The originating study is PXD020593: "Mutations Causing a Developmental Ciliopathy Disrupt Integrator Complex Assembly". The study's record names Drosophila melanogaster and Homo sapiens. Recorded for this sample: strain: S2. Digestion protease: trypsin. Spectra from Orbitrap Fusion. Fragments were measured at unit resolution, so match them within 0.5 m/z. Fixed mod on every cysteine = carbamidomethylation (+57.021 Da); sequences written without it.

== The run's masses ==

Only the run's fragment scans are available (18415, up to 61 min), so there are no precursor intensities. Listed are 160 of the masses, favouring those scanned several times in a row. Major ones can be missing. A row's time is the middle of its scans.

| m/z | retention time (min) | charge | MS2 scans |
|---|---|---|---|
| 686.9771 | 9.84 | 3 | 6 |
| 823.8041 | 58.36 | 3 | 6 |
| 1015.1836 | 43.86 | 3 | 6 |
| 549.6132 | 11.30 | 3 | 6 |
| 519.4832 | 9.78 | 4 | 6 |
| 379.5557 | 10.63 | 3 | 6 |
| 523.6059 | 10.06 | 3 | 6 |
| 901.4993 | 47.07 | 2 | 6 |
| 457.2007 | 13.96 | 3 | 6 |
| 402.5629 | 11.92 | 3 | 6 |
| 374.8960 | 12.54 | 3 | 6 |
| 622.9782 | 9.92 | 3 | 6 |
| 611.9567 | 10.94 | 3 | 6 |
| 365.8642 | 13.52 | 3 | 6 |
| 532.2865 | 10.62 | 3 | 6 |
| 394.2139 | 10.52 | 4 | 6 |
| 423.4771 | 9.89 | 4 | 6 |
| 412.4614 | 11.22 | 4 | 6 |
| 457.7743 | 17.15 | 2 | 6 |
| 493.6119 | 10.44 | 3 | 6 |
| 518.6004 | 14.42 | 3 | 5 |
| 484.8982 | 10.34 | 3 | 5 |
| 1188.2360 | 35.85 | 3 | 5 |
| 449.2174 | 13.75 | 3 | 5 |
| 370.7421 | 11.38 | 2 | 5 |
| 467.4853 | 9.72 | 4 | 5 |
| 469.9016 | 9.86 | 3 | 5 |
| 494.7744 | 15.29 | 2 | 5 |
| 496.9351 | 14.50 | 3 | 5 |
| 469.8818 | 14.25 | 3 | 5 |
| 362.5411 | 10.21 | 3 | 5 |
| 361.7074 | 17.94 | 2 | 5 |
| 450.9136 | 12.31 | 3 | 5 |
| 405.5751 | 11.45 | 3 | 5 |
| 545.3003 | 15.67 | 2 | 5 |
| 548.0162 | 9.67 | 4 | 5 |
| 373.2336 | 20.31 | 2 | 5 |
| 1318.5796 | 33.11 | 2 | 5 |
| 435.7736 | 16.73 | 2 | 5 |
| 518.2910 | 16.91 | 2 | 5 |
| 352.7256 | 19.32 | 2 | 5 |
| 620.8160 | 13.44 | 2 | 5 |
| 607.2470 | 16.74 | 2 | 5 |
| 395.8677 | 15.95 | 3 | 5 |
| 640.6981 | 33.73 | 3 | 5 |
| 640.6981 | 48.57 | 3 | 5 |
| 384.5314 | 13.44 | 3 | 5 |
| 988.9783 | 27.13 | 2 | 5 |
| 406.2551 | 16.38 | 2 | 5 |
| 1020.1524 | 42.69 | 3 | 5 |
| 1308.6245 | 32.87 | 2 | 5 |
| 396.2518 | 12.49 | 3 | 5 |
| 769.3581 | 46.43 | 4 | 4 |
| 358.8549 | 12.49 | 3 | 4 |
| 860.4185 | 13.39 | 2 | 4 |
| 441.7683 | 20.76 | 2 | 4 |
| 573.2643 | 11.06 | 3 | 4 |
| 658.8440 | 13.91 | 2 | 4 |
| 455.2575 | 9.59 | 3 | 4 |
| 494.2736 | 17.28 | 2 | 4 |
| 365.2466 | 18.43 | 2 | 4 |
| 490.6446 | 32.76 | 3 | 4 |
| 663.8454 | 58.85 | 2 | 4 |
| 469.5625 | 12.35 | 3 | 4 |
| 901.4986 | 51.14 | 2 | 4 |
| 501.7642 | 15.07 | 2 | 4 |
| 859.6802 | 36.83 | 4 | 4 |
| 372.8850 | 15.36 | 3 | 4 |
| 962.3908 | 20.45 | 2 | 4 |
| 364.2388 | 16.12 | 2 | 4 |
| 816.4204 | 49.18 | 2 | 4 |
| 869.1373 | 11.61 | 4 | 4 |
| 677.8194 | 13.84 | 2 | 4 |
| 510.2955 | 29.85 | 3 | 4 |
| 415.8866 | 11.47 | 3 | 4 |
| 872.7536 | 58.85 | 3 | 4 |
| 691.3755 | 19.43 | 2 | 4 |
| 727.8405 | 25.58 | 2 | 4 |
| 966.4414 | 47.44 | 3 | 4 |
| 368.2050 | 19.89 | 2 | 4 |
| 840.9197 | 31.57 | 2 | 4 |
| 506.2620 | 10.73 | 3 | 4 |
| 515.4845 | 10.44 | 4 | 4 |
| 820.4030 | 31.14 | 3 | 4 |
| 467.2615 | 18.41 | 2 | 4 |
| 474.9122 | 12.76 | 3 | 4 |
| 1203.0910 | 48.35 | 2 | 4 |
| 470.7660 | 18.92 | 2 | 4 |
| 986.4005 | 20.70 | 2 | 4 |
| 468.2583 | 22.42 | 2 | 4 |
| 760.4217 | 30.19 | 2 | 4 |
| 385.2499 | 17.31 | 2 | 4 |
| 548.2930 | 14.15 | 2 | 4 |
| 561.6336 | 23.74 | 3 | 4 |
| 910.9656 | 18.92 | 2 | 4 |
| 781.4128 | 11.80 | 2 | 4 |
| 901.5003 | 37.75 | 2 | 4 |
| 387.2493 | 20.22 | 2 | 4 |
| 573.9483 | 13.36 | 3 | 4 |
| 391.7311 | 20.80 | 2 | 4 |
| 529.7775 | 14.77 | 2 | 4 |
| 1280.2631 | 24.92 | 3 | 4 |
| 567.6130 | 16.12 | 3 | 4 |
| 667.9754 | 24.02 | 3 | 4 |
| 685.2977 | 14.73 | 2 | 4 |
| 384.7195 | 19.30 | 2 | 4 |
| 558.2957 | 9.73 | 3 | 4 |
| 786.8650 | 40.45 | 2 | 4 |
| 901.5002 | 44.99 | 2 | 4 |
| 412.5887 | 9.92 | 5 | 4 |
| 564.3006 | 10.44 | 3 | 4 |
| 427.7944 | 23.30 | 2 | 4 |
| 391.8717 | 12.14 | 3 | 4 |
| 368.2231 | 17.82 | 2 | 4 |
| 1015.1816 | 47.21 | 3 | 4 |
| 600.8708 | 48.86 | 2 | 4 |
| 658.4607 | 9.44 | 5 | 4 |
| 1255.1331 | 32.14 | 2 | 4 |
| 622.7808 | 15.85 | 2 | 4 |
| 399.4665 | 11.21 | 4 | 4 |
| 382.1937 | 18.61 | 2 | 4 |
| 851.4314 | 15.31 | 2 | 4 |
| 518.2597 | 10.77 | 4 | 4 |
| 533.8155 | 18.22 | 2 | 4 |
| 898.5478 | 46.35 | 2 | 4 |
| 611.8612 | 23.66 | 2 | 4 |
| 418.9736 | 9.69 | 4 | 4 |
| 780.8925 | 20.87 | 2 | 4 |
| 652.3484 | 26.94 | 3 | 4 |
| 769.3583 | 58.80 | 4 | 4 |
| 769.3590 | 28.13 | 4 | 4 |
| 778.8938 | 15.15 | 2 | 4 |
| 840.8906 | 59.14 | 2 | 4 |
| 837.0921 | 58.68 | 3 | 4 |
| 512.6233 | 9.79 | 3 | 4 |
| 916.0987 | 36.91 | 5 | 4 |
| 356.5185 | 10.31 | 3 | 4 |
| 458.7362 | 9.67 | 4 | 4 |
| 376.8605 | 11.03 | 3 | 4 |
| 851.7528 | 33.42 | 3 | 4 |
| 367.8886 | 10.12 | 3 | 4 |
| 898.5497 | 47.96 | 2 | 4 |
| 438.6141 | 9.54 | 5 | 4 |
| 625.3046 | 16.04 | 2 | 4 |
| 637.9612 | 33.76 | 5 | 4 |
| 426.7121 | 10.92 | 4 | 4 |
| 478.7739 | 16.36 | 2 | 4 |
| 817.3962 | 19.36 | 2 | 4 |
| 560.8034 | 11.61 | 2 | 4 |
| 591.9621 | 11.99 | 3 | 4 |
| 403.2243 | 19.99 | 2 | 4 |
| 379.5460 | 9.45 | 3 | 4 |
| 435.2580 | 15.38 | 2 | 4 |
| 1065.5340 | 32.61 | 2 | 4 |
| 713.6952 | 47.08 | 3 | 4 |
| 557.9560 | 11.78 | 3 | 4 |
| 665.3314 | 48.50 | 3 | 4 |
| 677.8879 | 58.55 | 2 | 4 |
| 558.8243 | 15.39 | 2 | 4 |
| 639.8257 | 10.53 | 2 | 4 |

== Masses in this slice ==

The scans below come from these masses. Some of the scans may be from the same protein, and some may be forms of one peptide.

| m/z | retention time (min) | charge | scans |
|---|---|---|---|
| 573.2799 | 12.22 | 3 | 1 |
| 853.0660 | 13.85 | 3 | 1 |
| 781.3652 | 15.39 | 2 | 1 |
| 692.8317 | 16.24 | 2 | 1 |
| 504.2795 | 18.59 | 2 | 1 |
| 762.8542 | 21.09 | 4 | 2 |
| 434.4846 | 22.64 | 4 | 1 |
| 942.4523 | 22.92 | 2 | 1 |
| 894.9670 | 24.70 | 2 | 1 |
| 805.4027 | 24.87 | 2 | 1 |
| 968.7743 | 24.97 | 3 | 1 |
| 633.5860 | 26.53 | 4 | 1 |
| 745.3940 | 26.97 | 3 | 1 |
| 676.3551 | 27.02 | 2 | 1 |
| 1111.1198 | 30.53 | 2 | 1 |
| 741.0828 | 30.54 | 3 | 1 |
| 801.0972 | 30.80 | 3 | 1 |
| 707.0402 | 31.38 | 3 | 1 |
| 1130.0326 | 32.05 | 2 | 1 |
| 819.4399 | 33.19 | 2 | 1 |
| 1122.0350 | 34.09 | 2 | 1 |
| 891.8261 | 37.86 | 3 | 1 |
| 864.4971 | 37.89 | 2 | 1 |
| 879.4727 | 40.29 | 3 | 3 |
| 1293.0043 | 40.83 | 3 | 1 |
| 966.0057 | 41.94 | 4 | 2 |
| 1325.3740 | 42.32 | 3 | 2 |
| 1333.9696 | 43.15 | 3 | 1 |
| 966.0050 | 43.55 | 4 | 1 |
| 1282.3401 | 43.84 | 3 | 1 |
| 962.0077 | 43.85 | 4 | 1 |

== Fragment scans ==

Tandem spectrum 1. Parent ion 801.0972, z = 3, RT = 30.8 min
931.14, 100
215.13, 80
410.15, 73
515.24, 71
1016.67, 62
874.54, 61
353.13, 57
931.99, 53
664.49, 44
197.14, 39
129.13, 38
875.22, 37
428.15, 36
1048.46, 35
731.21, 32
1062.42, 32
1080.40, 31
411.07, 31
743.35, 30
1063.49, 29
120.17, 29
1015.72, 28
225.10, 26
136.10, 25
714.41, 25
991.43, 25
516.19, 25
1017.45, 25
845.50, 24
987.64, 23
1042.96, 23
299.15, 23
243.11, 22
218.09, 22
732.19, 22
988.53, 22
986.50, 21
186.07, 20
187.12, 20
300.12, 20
Ions assigned:
imm F	120.17
y1-H2O	129.13
imm Y	136.10
b3++	186.07
a2	215.13
y2	218.09
b2-H2O	225.10
b2	243.11
b3-H2O	353.13
b4-H2O	410.15
b4	428.15
y5	515.24
y5 M+1	516.19
y12++	664.49
y7	731.21
y16++	874.54
y17++	931.14
y18++	987.64
y9	991.43
y19++	1015.72
y10	1062.42
y20++	1080.40
Proposed sequence: EIQGIIGTYVHQAFISEPSLAK
Certainty: near certain
Other contenders: n/a
Protein: Integrator complex subunit 2 (IntS2, Q9VX31)

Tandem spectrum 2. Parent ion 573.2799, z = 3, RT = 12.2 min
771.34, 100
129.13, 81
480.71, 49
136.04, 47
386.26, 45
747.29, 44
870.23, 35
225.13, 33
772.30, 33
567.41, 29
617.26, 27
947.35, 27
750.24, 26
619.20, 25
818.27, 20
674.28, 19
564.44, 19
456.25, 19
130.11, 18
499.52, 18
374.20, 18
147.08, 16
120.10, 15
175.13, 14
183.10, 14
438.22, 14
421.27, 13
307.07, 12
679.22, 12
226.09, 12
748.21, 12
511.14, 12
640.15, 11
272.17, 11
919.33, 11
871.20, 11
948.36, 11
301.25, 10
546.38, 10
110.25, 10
Ions assigned:
a1	129.13
imm Y	136.04
y1	175.13
b6++	374.20
y7++	386.26
b4-H2O	438.22
b4	456.25
parent-H2O+++	567.41
y5	617.26
b5	619.20
y6	674.28
b6	747.29
b6 M+1	748.21
y7	771.34
b7	818.27
b8	947.35
b8 M+1	948.36
Proposed sequence: RDPSYQAEPGNTINR
Certainty: near certain
Other contenders: n/a
Protein: LD20423p (Dmel\CG9641, Q9VQJ6)

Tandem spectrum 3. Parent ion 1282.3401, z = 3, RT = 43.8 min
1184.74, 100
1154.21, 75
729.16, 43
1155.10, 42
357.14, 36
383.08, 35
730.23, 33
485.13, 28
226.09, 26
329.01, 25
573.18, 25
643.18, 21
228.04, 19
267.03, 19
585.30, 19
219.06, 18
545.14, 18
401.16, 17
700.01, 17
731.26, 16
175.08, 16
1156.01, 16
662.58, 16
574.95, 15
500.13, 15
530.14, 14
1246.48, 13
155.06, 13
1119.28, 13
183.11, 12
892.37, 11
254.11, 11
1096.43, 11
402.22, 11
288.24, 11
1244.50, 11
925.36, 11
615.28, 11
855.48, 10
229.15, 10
Ions assigned:
a2	267.03
y3	357.14
y4	485.13
b5-H2O	530.14
y11++	662.58
y7	855.48
y9 or y19-H2O++	1096.43
y20++	1154.21
y33+++	1184.74
Proposed sequence: YMPGVEFLGATDSAVPCAMLLNLAQVLQEQLKPLK
Certainty: toss-up
Other contenders: n/a
Protein: Glutaminyl-peptide cyclotransferase (isoQC, Q86PD7), if the peptide is right

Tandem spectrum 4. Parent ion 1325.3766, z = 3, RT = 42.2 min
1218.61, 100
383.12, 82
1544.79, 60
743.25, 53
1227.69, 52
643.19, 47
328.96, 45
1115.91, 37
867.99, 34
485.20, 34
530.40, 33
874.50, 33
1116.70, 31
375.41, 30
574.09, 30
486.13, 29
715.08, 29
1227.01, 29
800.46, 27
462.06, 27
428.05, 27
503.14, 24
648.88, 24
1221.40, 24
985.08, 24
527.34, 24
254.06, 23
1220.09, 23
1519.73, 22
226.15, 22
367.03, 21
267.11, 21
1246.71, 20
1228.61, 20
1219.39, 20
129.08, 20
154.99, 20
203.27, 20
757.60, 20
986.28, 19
Ions assigned:
y1-H2O	129.08
a2	267.11
y7++	428.05
y4	485.20
y21++	1218.61
y34+++	1227.01
Proposed sequence: YMPGVEFLGATDSAVPCAMLLNLAQVLQEQLKPLKK at M+1
Certainty: long shot
Other contenders: n/a
Protein: Glutaminyl-peptide cyclotransferase (isoQC, Q86PD7), if the peptide is right

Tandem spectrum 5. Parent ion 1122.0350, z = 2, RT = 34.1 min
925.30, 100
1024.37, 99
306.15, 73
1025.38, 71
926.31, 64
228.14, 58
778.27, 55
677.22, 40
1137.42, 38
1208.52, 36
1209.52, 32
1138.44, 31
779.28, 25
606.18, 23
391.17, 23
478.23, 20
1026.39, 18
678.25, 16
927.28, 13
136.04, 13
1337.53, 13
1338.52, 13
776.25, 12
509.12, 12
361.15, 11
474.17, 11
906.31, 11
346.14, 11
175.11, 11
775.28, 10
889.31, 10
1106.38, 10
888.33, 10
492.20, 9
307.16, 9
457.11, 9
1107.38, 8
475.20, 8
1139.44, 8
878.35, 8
Ions assigned:
imm Y	136.04
y1	175.11
b2	228.14
y2	306.15
b3	391.17
b4-H2O	474.17
y4	478.23
b4	492.20
y5	606.18
y6	677.22
y6 M+1	678.25
b7-H2O	775.28
b7-NH3	776.25
y7	778.27
y7 M+1	779.28
a8	878.35
b8-H2O	888.33
b8-NH3	889.31
b8	906.31
y8	925.30
y8 M+1	926.31
y9	1024.37
y9 M+1	1025.38
b10	1106.38
b10 M+1	1107.38
y10	1137.42
y10 M+1	1138.44
y11	1208.52
y11 M+1	1209.52
y12	1337.53
y12 M+1	1338.52
Proposed sequence: LNYTEDGLEAIVFTAQGDMR
Certainty: near certain
Other contenders: n/a
Protein: Replication factor C subunit 2 (RfC4, P53034)

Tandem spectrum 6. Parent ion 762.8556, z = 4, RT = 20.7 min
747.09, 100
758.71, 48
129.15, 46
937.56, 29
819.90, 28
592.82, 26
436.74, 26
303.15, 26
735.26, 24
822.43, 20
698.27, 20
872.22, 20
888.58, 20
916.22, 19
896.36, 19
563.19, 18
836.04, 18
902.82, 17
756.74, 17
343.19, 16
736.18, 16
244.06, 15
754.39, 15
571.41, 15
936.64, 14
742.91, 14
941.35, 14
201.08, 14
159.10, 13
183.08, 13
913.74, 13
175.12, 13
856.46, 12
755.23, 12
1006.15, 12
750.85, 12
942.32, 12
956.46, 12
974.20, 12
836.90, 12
Ions assigned:
y1	175.12
y2	303.15
b3	343.19
y7++	436.74
y4	563.19
y15+++	592.82
y6	735.26
parent-H2O++++	758.71
y14++	819.90
y21+++	822.43
y7	872.22
y15++	888.58
y23+++	902.82
b24+++	916.22
b16++	936.64
y24+++	941.35
y25+++	974.20
Proposed sequence: KVDQLTQEMSIHNFTVSAM[Oxidation]HGDMEQR
Certainty: very likely
Other contenders: n/a
Protein: Eukaryotic initiation factor 4A (eIF4A, Q02748)

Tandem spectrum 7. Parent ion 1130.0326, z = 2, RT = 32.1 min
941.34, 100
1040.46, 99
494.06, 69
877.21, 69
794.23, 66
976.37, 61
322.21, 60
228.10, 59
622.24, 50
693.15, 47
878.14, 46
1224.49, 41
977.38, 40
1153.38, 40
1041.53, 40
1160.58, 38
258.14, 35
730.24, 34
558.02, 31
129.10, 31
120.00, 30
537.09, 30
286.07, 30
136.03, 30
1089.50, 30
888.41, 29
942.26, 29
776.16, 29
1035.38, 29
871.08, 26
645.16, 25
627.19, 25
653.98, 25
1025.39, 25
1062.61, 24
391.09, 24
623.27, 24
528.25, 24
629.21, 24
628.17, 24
Relative to scan 5, the neutral mass is about 16.00 Da heavier. Recurring here: scan 5's b2 and b3. Shifted by that mass: scan 5's y2 to 322.21, y4 to 494.06, y5 to 622.24, y6 to 693.15, y7 to 794.23.
Ions assigned:
imm F	120.00
imm Y	136.03
b2	228.10
y2	322.21
b3	391.09
y4	494.06
y5	622.24
y5 M+1	623.27
y6	693.15
b7-NH3 or y7-H2O	776.16
y7	794.23
b8-H2O	888.41
y8	941.34
y8 M+1	942.26
b9	1035.38
y9	1040.46
y9 M+1	1041.53
b10-NH3	1089.50
y10	1153.38
y11	1224.49
Proposed sequence: LNYTEDGLEAIVFTAQGDM[Oxidation]R
Certainty: near certain
Other contenders: n/a
Protein: Replication factor C subunit 2 (RfC4, P53034)

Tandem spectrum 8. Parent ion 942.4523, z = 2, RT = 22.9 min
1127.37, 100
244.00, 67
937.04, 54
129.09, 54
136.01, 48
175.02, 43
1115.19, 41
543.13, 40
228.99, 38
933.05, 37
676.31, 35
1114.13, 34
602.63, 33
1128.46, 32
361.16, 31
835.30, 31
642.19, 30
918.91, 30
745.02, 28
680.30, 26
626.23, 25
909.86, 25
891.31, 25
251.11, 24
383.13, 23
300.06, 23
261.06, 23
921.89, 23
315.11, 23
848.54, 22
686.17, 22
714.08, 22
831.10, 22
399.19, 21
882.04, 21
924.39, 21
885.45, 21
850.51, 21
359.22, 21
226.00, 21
Ions assigned:
y1-H2O	129.09
b2	228.99
y2	261.06
b5	543.13
b6	642.19
y7	831.10
parent-H2O++	933.05
y10	1127.37
y10 M+1	1128.46
Proposed sequence: DIDQAVDPAQNEDVLNK
Certainty: very likely
Other contenders: n/a
Protein: Glutamate-rich WD repeat-containing protein 1 (l(2)09851, Q8SYL1)

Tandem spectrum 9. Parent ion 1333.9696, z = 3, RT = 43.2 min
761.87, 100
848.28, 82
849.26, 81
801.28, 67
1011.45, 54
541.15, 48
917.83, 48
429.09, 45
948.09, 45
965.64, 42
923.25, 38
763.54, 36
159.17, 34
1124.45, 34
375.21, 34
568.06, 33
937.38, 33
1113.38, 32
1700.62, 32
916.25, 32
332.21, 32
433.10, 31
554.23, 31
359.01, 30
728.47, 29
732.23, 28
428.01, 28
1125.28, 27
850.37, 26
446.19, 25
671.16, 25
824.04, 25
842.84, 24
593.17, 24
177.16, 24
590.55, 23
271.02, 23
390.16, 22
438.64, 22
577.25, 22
Ions assigned:
y2-NH3 or b5++	271.02
y3	375.21
y4-NH3	429.09
y4	446.19
b5	541.15
y5	593.17
b6-NH3	671.16
b7	801.28
y8	848.28
y9	1011.45
y10	1124.45
y10 M+1	1125.28
Proposed sequence: EINIAFLPYECQVFSLDSPDTFQCLYSPAFASIR at M+1
Certainty: likely
Other contenders: EINIAFLPYECQVFSLDSPDTFQ[Deamidated]CLYSPAFASIR, long shot
Protein: Protein ROP (Rop, Q07327)

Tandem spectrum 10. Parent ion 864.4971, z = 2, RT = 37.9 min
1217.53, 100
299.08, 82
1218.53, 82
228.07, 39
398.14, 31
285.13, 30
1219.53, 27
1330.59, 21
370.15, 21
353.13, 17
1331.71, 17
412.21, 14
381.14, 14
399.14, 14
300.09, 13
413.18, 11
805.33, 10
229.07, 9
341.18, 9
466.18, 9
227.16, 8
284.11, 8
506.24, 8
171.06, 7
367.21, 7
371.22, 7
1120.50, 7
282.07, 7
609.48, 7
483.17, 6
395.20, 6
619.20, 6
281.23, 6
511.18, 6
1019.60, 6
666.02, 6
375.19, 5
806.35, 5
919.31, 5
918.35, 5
Ions assigned:
b2	228.07
b3-H2O	281.23
b3-NH3	282.07
b3	299.08
a4	370.15
y3	375.19
b4-NH3	381.14
b4	398.14
a5	483.17
y4	506.24
b5	511.18
y10++	609.48
y5	619.20
y11++	666.02
y6	805.33
y6 M+1	806.35
y7	918.35
y8	1019.60
y9	1120.50
y10	1217.53
y10 M+1	1218.53
y11	1330.59
y11 M+1	1331.71
Proposed sequence: LNAVLPTTLWIMSLR
Certainty: near certain
Other contenders: n/a
Protein: Integrator complex subunit 2 (IntS2, Q9VX31)

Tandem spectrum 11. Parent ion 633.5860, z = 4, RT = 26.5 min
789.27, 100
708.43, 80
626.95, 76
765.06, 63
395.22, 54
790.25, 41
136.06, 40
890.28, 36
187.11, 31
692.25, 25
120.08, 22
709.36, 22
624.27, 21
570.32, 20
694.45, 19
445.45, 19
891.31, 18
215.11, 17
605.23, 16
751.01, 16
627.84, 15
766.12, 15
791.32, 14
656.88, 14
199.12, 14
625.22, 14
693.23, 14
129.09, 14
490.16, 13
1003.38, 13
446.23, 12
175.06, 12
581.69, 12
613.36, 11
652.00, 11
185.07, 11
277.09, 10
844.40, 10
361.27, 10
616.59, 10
Ions assigned:
imm Y	136.06
y1	175.06
b6++ or y3	361.27
y7++	395.22
y4	490.16
b10++	570.32
b15+++	581.69
y5	605.23
b5	624.27
b11++	626.95
y6	692.25
y6 M+1	693.23
b12++	708.43
b13++	765.06
y7	789.27
y7 M+1	790.25
y8	890.28
y8 M+1	891.31
y9	1003.38
Proposed sequence: KREPLPTMDAIYLITPSDESVR
Certainty: near certain
Other contenders: n/a
Protein: Protein ROP (Rop, Q07327)

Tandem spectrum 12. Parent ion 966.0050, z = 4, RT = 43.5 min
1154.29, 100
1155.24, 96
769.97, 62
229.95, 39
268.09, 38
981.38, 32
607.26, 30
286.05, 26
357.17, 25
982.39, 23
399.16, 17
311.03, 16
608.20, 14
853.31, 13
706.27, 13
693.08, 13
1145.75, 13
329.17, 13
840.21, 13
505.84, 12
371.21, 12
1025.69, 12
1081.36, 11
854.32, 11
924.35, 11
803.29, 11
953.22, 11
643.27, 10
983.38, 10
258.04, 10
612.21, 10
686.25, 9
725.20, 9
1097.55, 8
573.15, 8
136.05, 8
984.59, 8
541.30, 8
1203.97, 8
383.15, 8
Ions assigned:
imm Y	136.05
b2	311.03
y3	357.17
b9++	505.84
b10++	541.30
b6	693.08
y20+++	769.97
b7	840.21
y16++	924.35
b8	953.22
y18++	1025.69
b10	1081.36
y20++	1154.29
y21++	1203.97
Proposed sequence: YM[Oxidation]PGVEFLGATDSAVPCAMLLNLAQVLQEQLKPLK
Certainty: very likely
Other contenders: n/a
Protein: Glutaminyl-peptide cyclotransferase (isoQC, Q86PD7)

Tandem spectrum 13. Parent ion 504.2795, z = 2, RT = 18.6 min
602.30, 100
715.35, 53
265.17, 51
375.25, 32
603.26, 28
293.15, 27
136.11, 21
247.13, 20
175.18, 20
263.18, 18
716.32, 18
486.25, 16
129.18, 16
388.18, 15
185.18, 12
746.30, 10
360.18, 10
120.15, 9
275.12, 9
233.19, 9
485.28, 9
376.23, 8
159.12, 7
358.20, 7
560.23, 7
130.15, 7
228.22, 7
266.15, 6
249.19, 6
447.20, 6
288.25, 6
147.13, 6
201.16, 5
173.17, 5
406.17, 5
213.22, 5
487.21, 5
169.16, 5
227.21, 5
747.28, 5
Ions assigned:
imm Y	136.11
y1	175.18
a2	265.17
b2-H2O	275.12
y2	288.25
b2	293.15
y3	375.25
y3 M+1	376.23
b3-H2O	388.18
b3	406.17
y4-H2O	485.28
y4-NH3	486.25
y5	602.30
y5 M+1	603.26
y6	715.35
y6 M+1	716.32
Proposed sequence: EYIVQSLR
Certainty: near certain
Other contenders: n/a
Protein: Glutaminyl-peptide cyclotransferase (isoQC, Q86PD7)

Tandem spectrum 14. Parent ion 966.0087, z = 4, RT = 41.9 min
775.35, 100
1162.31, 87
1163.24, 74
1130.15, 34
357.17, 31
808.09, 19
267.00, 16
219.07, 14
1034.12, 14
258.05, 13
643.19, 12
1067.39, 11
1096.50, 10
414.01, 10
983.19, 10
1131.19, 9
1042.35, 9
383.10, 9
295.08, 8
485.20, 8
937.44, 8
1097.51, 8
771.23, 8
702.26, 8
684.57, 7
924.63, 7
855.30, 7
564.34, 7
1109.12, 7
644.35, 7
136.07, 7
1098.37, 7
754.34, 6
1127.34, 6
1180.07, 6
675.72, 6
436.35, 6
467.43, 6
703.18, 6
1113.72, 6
Ions assigned:
a2	267.00
b2	295.08
y3	357.17
y4	485.20
y13++	754.34
y20+++	775.35
y21+++	808.09
y7	855.30
b8	937.44
y9	1096.50
y9 M+1	1097.51
y19++	1113.72
y20++	1162.31
Proposed sequence: YMPGVEFLGATDSAVPCAM[Oxidation]LLNLAQVLQEQLKPLK
Certainty: very likely
Other contenders: n/a
Protein: Glutaminyl-peptide cyclotransferase (isoQC, Q86PD7)

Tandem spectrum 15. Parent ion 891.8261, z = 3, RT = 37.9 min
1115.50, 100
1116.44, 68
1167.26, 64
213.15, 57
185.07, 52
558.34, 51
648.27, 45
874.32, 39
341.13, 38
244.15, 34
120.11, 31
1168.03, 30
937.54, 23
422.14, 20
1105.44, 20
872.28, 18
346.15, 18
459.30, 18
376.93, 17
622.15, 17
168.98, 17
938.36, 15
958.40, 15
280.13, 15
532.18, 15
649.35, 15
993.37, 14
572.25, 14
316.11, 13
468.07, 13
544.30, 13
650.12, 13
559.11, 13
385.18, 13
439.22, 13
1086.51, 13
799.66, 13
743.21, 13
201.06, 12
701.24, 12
Ions assigned:
imm F	120.11
a2	185.07
b2	213.15
y2	244.15
b3	341.13
y12+++	459.30
y10++	558.34
y6	648.27
y6 M+1	649.35
y10	1115.50
y10 M+1	1116.44
y20++	1167.26
Proposed sequence: VLQPFTLLEQEFLPLEQPLGHPK
Certainty: very likely
Other contenders: n/a
Protein: Big bang, isoform C (bbg, Q9VUE8)

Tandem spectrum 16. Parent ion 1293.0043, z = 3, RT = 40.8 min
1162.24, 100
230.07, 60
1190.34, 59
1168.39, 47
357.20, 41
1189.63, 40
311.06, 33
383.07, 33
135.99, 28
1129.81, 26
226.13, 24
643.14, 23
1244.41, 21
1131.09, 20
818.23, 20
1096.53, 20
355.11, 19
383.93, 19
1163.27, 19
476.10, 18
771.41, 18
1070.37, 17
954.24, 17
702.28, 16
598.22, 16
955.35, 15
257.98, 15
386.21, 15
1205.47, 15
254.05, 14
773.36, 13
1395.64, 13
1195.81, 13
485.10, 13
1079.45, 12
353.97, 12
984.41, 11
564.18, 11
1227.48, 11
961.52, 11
Against scan 14, this peptide measures about 15.99 Da heavier. Shared peaks include that scan's y3, y4, y9 and y20++. Moved by the same mass: that scan's b2 to 311.06.
Ions assigned:
imm Y	135.99
b2	311.06
y3	357.20
y4	485.10
b5	564.18
y5	598.22
y9-NH3	1079.45
y9	1096.53
y20++	1162.24
y33+++	1189.63
y10	1195.81
Proposed sequence: YM[Oxidation]PGVEFLGATDSAVPCAM[Oxidation]LLNLAQVLQEQLKPLK
Certainty: toss-up
Other contenders: n/a
Protein: Glutaminyl-peptide cyclotransferase (isoQC, Q86PD7), if the peptide is right

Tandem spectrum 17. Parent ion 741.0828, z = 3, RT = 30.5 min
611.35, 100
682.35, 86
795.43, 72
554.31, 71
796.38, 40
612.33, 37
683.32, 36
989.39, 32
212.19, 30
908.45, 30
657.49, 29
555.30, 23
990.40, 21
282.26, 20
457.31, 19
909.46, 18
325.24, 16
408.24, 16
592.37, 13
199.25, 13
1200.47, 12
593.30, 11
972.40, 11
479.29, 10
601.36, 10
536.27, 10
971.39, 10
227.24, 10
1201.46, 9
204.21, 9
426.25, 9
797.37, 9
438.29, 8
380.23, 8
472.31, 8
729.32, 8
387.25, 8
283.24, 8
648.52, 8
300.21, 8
Ions assigned:
y2	204.21
b3-H2O	282.26
b3	300.21
y5	457.31
y6-H2O	536.27
y6	554.31
y6 M+1	555.30
y7	611.35
y7 M+1	612.33
b13-H2O++	648.52
b13++	657.49
y8	682.35
y8 M+1	683.32
y9	795.43
y9 M+1	796.38
y10	908.45
y10 M+1	909.46
b10-H2O	971.39
b10-NH3	972.40
b10	989.39
b10 M+1	990.40
b12	1200.47
b12 M+1	1201.46
Proposed sequence: LSVFATQGNAPNIIIAGPPGVGK
Certainty: very likely
Other contenders: n/a
Protein: Replication factor C subunit 2 (RfC4, P53034)

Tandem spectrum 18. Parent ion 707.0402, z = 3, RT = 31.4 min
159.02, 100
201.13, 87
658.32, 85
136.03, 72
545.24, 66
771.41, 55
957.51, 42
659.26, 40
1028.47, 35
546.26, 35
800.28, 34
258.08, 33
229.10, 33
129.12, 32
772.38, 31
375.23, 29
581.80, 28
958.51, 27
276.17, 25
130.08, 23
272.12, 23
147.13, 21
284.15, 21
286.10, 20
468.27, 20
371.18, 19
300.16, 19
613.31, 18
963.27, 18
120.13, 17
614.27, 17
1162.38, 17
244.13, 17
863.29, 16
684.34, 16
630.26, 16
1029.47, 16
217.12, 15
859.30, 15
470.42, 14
Ions assigned:
y1-H2O	129.12
imm Y	136.03
y1	147.13
imm W	159.02
a2	201.13
b2	229.10
y2-H2O	258.08
y2	276.17
y3	375.23
b4-H2O	468.27
y5	545.24
b10++	581.80
y6	658.32
y6 M+1	659.26
y7	771.41
y7 M+1	772.38
b7	800.28
y8	957.51
y8 M+1	958.51
b8	963.27
y9	1028.47
y9 M+1	1029.47
b10	1162.38
Proposed sequence: DIEKQEGYQAWIIGIVEK
Certainty: near certain
Other contenders: n/a
Protein: Inactive selenide, water dikinase-like protein (Sps1, O18373)

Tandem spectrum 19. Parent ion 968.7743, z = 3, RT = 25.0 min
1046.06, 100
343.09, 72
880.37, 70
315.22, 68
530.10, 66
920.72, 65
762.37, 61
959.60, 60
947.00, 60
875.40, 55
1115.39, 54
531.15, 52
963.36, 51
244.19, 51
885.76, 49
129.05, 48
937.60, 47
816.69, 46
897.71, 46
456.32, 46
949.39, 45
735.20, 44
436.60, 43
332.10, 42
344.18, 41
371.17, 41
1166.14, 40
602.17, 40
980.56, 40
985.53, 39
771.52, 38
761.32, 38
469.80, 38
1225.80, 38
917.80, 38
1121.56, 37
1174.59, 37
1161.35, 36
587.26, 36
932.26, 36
Ions assigned:
a3	315.22
b3	343.09
b4	456.32
y15+++	587.26
y6	735.20
y15++	880.37
y23+++	897.71
y17++	980.56
y18++	1046.06
y10	1161.35
y20++	1174.59
Proposed sequence: VDQLTQEMSIHNFTVSAMHGDMEQR
Certainty: very likely
Other contenders: n/a
Protein: Eukaryotic initiation factor 4A (eIF4A, Q02748)

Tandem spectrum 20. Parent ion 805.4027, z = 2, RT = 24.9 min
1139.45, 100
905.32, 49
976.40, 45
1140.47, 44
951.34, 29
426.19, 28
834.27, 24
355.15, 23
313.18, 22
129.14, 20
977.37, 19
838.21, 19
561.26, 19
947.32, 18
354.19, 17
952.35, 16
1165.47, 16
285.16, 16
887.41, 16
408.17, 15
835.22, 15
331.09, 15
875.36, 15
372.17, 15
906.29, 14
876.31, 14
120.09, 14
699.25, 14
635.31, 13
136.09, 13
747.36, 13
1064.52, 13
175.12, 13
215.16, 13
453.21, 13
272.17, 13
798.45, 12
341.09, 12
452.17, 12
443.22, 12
Ions assigned:
imm Y	136.09
y1	175.12
b3	285.16
b4-H2O	354.19
b4-NH3	355.15
b4	372.17
a5	443.22
b5-H2O or y8++	453.21
y5	561.26
y6	747.36
y7	834.27
y7 M+1	835.22
y8-H2O	887.41
y8	905.32
y8 M+1	906.29
y9	976.40
y9 M+1	977.37
y10	1139.45
y10 M+1	1140.47
Proposed sequence: LGNSVYAASWSELGR
Certainty: near certain
Other contenders: n/a
Protein: Glutamate-rich WD repeat-containing protein 1 (l(2)09851, Q8SYL1)

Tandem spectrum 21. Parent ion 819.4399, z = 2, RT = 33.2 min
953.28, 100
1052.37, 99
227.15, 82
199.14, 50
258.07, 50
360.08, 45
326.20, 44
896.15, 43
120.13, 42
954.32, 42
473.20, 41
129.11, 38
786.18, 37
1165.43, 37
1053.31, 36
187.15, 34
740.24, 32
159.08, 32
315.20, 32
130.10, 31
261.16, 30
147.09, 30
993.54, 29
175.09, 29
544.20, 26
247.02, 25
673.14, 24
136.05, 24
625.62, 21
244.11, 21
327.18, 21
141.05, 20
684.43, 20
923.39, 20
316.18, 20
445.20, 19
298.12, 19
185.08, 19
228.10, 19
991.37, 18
Ions assigned:
imm F	120.13
y1	175.09
a2	199.14
b2	227.15
a3	298.12
b3	326.20
a4	445.20
b4	473.20
y6	740.24
y8	896.15
y9	953.28
y9 M+1	954.32
y10	1052.37
y10 M+1	1053.31
y11	1165.43
Proposed sequence: LIVFIVGGVSMSEMR
Certainty: near certain
Other contenders: n/a
Protein: Protein ROP (Rop, Q07327)

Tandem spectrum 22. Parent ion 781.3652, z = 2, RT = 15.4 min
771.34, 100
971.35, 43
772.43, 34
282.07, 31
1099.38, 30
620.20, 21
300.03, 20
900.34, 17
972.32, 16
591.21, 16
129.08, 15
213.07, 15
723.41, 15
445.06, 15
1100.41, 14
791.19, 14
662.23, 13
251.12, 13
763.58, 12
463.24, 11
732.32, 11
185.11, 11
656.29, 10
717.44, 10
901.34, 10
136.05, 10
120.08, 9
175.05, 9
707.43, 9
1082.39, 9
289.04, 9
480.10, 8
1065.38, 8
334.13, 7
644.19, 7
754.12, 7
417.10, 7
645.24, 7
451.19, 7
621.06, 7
Relative to scan 2, the neutral mass is about 156.10 Da lighter. The peaks in common include scan 2's y1 and y7. Moved by the same mass: scan 2's b4 to 300.03 (b3 here), b5 to 463.24 (b4 here), b6 to 591.21 (b5 here), b7 to 662.23 (b6 here), b8 to 791.19 (b7 here).
Ions assigned:
imm Y	136.05
y1	175.05
a2	185.11
b2	213.07
b3-H2O	282.07
y2	289.04
b3	300.03
b4-H2O	445.06
y8++	451.19
b4	463.24
b5	591.21
b6-H2O	644.19
y6-H2O	656.29
b6	662.23
y7-NH3	754.12
y7	771.34
b7	791.19
y8	900.34
y8 M+1	901.34
y9	971.35
y9 M+1	972.32
y10-NH3	1082.39
y10	1099.38
y10 M+1	1100.41
Proposed sequence: DPSYQAEPGNTINR
Certainty: near certain
Other contenders: n/a
Protein: LD20423p (Dmel\CG9641, Q9VQJ6)

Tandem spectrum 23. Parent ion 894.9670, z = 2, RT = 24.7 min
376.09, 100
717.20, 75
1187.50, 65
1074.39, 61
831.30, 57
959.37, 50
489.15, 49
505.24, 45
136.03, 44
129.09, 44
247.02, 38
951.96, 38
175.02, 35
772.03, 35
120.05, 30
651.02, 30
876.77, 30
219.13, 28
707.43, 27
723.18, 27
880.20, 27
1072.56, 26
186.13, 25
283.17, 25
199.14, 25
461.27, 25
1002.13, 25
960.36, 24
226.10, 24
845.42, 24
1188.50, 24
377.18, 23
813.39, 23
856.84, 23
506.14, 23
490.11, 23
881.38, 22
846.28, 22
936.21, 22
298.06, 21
Ions assigned:
imm F	120.05
y1	175.02
a2	219.13
b2	247.02
b3	376.09
b3 M+1	377.18
a4	461.27
b4	489.15
y5	505.24
y12++	651.02
y13++	707.43
y7	717.20
y14++	772.03
b7-NH3 or y8-H2O	813.39
y8	831.30
y15++	845.42
y9	959.37
y9 M+1	960.36
b9	1072.56
y10	1074.39
y11	1187.50
y11 M+1	1188.50
Proposed sequence: VFEIILDKNPDMAAGR
Certainty: near certain
Other contenders: n/a
Protein: Eukaryotic translation initiation factor 2 subunit 2 (eIF2beta, P41375)

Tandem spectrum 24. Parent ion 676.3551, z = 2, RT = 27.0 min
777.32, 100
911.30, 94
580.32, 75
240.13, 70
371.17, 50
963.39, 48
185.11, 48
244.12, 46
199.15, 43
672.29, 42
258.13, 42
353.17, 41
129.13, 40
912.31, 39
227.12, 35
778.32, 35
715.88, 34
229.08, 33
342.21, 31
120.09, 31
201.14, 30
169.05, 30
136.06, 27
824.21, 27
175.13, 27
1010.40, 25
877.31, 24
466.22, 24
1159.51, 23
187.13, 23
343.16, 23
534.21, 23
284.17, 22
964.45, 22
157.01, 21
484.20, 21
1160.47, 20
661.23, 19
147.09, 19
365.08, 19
Ions assigned:
imm Y	136.06
y1-H2O	157.01
y1	175.13
a2	201.14
b2	229.08
b3	342.21
y5	661.23
y6	824.21
y7	911.30
y7 M+1	912.31
y8	1010.40
b10-H2O	1159.51
b10-H2O M+1	1160.47
Proposed sequence: LDLVSYNMLQR
Certainty: near certain
Other contenders: n/a
Protein: Translation machinery-associated protein 16 homolog (CG15027, Q9VXY4)

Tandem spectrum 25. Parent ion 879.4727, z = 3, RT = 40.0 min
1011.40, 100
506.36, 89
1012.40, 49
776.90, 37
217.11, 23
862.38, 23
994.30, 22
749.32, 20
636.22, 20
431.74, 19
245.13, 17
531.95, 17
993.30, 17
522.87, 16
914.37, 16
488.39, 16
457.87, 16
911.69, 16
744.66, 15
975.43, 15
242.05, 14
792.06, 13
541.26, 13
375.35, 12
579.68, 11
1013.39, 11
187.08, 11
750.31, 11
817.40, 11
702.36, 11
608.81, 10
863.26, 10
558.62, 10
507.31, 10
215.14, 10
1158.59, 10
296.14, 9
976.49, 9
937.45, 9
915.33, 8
Ions assigned:
a2	217.11
y8++	457.87
y9++	506.36
y10++	579.68
y6	702.36
y7	817.40
b8-H2O or b16++	862.38
y8	914.37
y8 M+1	915.33
b9-H2O	975.43
b9-H2O M+1	976.49
b9 or y9-H2O	993.30
y9	1011.40
y9 M+1	1012.40
y10	1158.59
Proposed sequence: MLPPDVQVILLSATM[Oxidation]PPDVLEVSR
Certainty: very likely
Other contenders: n/a
Protein: Eukaryotic initiation factor 4A (eIF4A, Q02748)

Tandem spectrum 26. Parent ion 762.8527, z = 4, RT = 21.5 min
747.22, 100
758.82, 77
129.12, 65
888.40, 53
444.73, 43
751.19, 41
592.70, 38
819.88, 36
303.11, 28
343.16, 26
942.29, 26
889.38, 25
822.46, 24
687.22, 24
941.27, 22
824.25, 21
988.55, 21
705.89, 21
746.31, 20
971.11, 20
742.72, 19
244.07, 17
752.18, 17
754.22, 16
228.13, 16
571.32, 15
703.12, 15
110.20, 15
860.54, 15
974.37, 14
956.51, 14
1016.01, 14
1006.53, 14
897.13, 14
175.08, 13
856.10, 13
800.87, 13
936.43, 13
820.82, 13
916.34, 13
Same precursor as scan 6. A modification may sit on another residue here, which would move the fragments between the two sites. Recurring here: scan 6's b24+++, y1, y2, y14++, y15+++, y21+++, y24+++ and y25+++.
Ions assigned:
y1	175.08
b2	228.13
y2	303.11
b3	343.16
y7++	444.73
y15+++	592.70
y18+++	703.12
b12++	705.89
y19+++	746.31
y6	751.19
y6 M+1	752.18
y14++	819.88
y21+++	822.46
b22+++	824.25
y7 or y15++	888.40
b24+++	916.34
b16++	936.43
y24+++	941.27
b17-H2O++	971.11
y25+++	974.37
y17++	988.55
b18-H2O++	1006.53
Proposed sequence: KVDQLTQEMSIHNFTVSAMHGDM[Oxidation]EQR
Certainty: near certain
Other contenders: n/a
Protein: Eukaryotic initiation factor 4A (eIF4A, Q02748)

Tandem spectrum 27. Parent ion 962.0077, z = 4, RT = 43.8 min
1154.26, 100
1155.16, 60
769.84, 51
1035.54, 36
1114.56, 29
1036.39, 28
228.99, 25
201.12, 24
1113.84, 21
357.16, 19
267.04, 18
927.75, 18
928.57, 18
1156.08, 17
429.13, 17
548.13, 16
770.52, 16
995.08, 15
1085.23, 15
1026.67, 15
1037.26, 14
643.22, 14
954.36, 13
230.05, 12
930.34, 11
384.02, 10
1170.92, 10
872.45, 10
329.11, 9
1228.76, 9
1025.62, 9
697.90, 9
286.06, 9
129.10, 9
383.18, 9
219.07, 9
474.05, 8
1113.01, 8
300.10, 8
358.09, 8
Against scan 12, this peptide measures about 15.99 Da lighter. The peaks in common include that scan's y3, y18++ and y20++.
Ions assigned:
y1-H2O	129.10
a2	267.04
y3	357.16
b5	548.13
y12++	697.90
y20+++ or b15++	769.84
y25+++	927.75
y18++	1025.62
b21++	1113.01
y20++	1154.26
Proposed sequence: YMPGVEFLGATDSAVPCAMLLNLAQVLQEQLKPLK
Certainty: toss-up
Other contenders: n/a
Protein: Glutaminyl-peptide cyclotransferase (isoQC, Q86PD7), if the peptide is right

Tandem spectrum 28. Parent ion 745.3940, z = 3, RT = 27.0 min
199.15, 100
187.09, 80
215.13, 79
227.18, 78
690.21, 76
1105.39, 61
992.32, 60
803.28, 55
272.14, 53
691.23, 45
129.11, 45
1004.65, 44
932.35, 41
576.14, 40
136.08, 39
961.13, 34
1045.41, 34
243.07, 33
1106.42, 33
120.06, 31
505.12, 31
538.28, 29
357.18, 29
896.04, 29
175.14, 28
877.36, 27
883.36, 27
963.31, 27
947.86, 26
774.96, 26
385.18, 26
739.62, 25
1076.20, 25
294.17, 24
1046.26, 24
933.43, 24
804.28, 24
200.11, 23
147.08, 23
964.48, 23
Ions assigned:
imm Y	136.08
y1	175.14
a2	199.15
b2	227.18
y4	505.12
y5	576.14
y6	690.21
y6 M+1	691.23
parent-H2O+++	739.62
y7	803.28
y7 M+1	804.28
y8	932.35
y8 M+1	933.43
y17++	947.86
y18++	1004.65
y9	1045.41
y9 M+1	1046.26
Proposed sequence: ILLGDSYKEAVLELNASNER
Certainty: very likely
Other contenders: n/a
Protein: Replication factor C subunit 2 (RfC4, P53034)

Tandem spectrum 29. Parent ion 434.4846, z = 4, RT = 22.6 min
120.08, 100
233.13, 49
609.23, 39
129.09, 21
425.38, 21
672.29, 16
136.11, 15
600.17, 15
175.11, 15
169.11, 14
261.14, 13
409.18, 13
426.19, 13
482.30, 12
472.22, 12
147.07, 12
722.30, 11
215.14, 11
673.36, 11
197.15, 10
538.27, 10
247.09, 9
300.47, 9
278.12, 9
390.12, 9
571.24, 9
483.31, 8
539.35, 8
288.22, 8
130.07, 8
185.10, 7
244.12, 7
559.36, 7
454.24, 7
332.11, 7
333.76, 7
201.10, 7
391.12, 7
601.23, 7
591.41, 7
Ions assigned:
imm F	120.08
imm Y	136.11
y1	175.11
a2	233.13
b2	261.14
y2	288.22
y5++	333.76
b3	390.12
y3 or b7-H2O++	425.38
y4	538.27
Proposed sequence: FLEYSNLSDKLHLR
Certainty: near certain
Other contenders: n/a
Protein: Glutaminyl-peptide cyclotransferase (isoQC, Q86PD7)

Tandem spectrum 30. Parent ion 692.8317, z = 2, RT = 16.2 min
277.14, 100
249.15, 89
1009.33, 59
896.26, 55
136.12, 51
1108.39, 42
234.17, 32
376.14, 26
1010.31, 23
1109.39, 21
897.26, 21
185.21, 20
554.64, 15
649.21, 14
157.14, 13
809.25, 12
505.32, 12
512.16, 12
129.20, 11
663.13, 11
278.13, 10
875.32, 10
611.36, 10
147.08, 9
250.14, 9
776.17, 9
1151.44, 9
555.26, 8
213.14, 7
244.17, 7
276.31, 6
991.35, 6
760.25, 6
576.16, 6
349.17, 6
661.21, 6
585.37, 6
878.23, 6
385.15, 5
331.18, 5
Ions assigned:
y1	147.08
y2	234.17
a2	249.15
b2	277.14
y3-H2O	331.18
y3	349.17
b3	376.14
y8++	505.32
y4	512.16
y9++	554.64
y10++	611.36
y5	649.21
y6	809.25
y7-H2O	878.23
y7	896.26
y7 M+1	897.26
y8-H2O	991.35
y8	1009.33
y8 M+1	1010.31
y9	1108.39
y9 M+1	1109.39
b9	1151.44
Proposed sequence: YLVLSCHYDSK
Certainty: near certain
Other contenders: n/a
Protein: Glutaminyl-peptide cyclotransferase (isoQC, Q86PD7)

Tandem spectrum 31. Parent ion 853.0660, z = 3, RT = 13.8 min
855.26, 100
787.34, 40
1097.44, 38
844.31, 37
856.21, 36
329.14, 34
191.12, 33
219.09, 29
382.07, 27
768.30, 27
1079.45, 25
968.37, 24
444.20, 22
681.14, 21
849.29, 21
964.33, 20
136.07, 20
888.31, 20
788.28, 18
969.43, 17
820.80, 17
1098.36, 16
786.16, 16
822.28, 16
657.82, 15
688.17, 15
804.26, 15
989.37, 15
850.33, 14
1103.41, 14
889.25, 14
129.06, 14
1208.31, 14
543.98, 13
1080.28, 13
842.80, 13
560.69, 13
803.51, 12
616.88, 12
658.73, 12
Ions assigned:
y1-H2O	129.06
b4	444.20
b12-H2O++	657.82
y7	681.14
b6	688.17
y8	768.30
b7	787.34
b7 M+1	788.28
b15-H2O++	842.80
y9	855.26
y9 M+1	856.21
b8	888.31
b8 M+1	889.25
y10	968.37
y10 M+1	969.43
b9	989.37
y11-H2O	1079.45
y11-H2O M+1	1080.28
y11	1097.44
y11 M+1	1098.36
b10	1103.41
Proposed sequence: ADTRDEVTTNQTQEISSSSSSSVK
Certainty: very likely
Other contenders: n/a
Protein: Big bang, isoform C (bbg, Q9VUE8)

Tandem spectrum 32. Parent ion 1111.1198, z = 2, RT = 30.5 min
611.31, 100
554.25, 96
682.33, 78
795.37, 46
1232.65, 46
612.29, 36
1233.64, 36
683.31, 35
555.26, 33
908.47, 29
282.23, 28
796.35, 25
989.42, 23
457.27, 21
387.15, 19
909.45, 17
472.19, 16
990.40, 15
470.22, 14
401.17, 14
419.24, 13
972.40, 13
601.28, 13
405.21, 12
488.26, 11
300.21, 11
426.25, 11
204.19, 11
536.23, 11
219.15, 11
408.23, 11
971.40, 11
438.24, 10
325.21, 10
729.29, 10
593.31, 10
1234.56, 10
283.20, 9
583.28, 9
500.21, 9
The same neutral mass as scan 17, in a different charge state and at about the same time. The peaks in common include scan 17's b10, y2, y5, y6, y7, y8, y9 and y10.
Ions assigned:
y2	204.19
b3-H2O	282.23
b3	300.21
a4	419.24
y5	457.27
b5-H2O	500.21
y6-H2O	536.23
y6	554.25
y6 M+1	555.26
y7-H2O	593.31
b6-H2O	601.28
y7	611.31
y7 M+1	612.29
y8	682.33
y8 M+1	683.31
b7-H2O	729.29
y9	795.37
y9 M+1	796.35
y10	908.47
y10 M+1	909.45
b10-H2O	971.40
b10-NH3	972.40
b10	989.42
b10 M+1	990.40
y13	1232.65
y13 M+1	1233.64
Proposed sequence: LSVFATQGNAPNIIIAGPPGVGK
Certainty: very likely
Other contenders: n/a
Protein: Replication factor C subunit 2 (RfC4, P53034)

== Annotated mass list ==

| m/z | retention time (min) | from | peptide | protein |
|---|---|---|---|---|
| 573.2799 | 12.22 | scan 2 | RDPSYQAEPGNTINR | LD20423p (Q9VQJ6) |
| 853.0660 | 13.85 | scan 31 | ADTRDEVTTNQTQEISSSSSSSVK | bbg |
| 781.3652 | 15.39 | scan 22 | DPSYQAEPGNTINR | LD20423p (Q9VQJ6) |
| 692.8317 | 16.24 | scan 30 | YLVLSCHYDSK | isoQC |
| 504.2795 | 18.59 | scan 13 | EYIVQSLR | isoQC |
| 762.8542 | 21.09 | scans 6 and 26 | KVDQLTQEMSIHNFTVSAMHGDM[Oxidation]EQR | eIF4A |
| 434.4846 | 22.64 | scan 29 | FLEYSNLSDKLHLR | isoQC |
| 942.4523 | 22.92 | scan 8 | DIDQAVDPAQNEDVLNK | Glutamate-rich WD repeat-containing protein 1 (Q8SYL1) |
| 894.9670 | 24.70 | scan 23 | VFEIILDKNPDMAAGR | eIF2beta |
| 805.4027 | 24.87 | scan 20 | LGNSVYAASWSELGR | Glutamate-rich WD repeat-containing protein 1 (Q8SYL1) |
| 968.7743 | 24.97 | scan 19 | VDQLTQEMSIHNFTVSAMHGDMEQR | eIF4A |
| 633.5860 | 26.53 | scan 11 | KREPLPTMDAIYLITPSDESVR | Rop |
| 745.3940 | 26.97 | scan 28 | ILLGDSYKEAVLELNASNER | RfC4 |
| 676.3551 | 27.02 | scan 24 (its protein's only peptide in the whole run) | LDLVSYNMLQR | CG15027 (rests on one peptide) |
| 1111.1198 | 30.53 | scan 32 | LSVFATQGNAPNIIIAGPPGVGK | RfC4 |
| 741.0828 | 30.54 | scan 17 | LSVFATQGNAPNIIIAGPPGVGK | RfC4 |
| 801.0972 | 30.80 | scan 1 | EIQGIIGTYVHQAFISEPSLAK | IntS2 |
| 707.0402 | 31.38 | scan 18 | DIEKQEGYQAWIIGIVEK | Sps1 |
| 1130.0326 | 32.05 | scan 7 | LNYTEDGLEAIVFTAQGDM[Oxidation]R | RfC4 |
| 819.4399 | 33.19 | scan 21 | LIVFIVGGVSMSEMR | Rop |
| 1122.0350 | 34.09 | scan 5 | LNYTEDGLEAIVFTAQGDMR | RfC4 |
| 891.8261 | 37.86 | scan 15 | VLQPFTLLEQEFLPLEQPLGHPK | bbg |
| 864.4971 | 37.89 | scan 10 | LNAVLPTTLWIMSLR | IntS2 |
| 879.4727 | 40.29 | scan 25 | MLPPDVQVILLSATM[Oxidation]PPDVLEVSR | eIF4A |
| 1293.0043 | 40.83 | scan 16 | YM[Oxidation]PGVEFLGATDSAVPCAM[Oxidation]LLNLAQVLQEQLKPLK (uncertain) | isoQC, if the peptide is right |
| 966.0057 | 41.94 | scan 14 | YMPGVEFLGATDSAVPCAM[Oxidation]LLNLAQVLQEQLKPLK | isoQC |
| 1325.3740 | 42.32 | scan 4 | YMPGVEFLGATDSAVPCAMLLNLAQVLQEQLKPLKK at M+1 (only a guess) | isoQC, if the peptide is right |
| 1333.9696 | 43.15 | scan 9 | EINIAFLPYECQVFSLDSPDTFQCLYSPAFASIR at M+1 (uncertain) | Rop |
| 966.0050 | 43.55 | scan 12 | YM[Oxidation]PGVEFLGATDSAVPCAMLLNLAQVLQEQLKPLK | isoQC |
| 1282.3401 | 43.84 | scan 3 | YMPGVEFLGATDSAVPCAMLLNLAQVLQEQLKPLK (uncertain) | isoQC, if the peptide is right |
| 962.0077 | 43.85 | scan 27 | YMPGVEFLGATDSAVPCAMLLNLAQVLQEQLKPLK (uncertain) | isoQC, if the peptide is right |

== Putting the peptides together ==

- Scans 1 and 10: 2 peptides of Integrator complex subunit 2 (IntS2, Q9VX31). These scans cover residues 777-791 and 913-934 of its 1105 residues.
- Scans 2 and 22: 2 peptides of LD20423p (Dmel\CG9641, Q9VQJ6). These scans cover residues 95-109 of its 535 residues.
- Scans 5, 7, 17, 28 and 32: 3 peptides of Replication factor C subunit 2 (RfC4, P53034). These scans cover residues 40-62, 72-91 and 191-210 of its 331 residues.
- Scans 6, 19, 25 and 26: 3 peptides of Eukaryotic initiation factor 4A (eIF4A, Q02748). These scans cover residues 199-222 and 281-306 of its 403 residues.
- Scans 8 and 20: 2 peptides of Glutamate-rich WD repeat-containing protein 1 (l(2)09851, Q8SYL1). These scans cover residues 171-185 and 396-412 of its 456 residues.
- Scans 9, 11 and 21: 3 peptides of Protein ROP (Rop, Q07327). These scans cover residues 75-96, 143-176 and 545-559 of its 597 residues.
- Scans 12, 13, 14, 29 and 30: 4 peptides of Glutaminyl-peptide cyclotransferase (isoQC, Q86PD7). These scans cover residues 52-65, 87-94 and 131-176 of its 354 residues. Scans 3, 4, 16 and 27 may belong here too.
- Scans 15 and 31: 2 peptides of Big bang, isoform C (bbg, Q9VUE8). These scans cover residues 291-313 and 821-844 of its 2637 residues.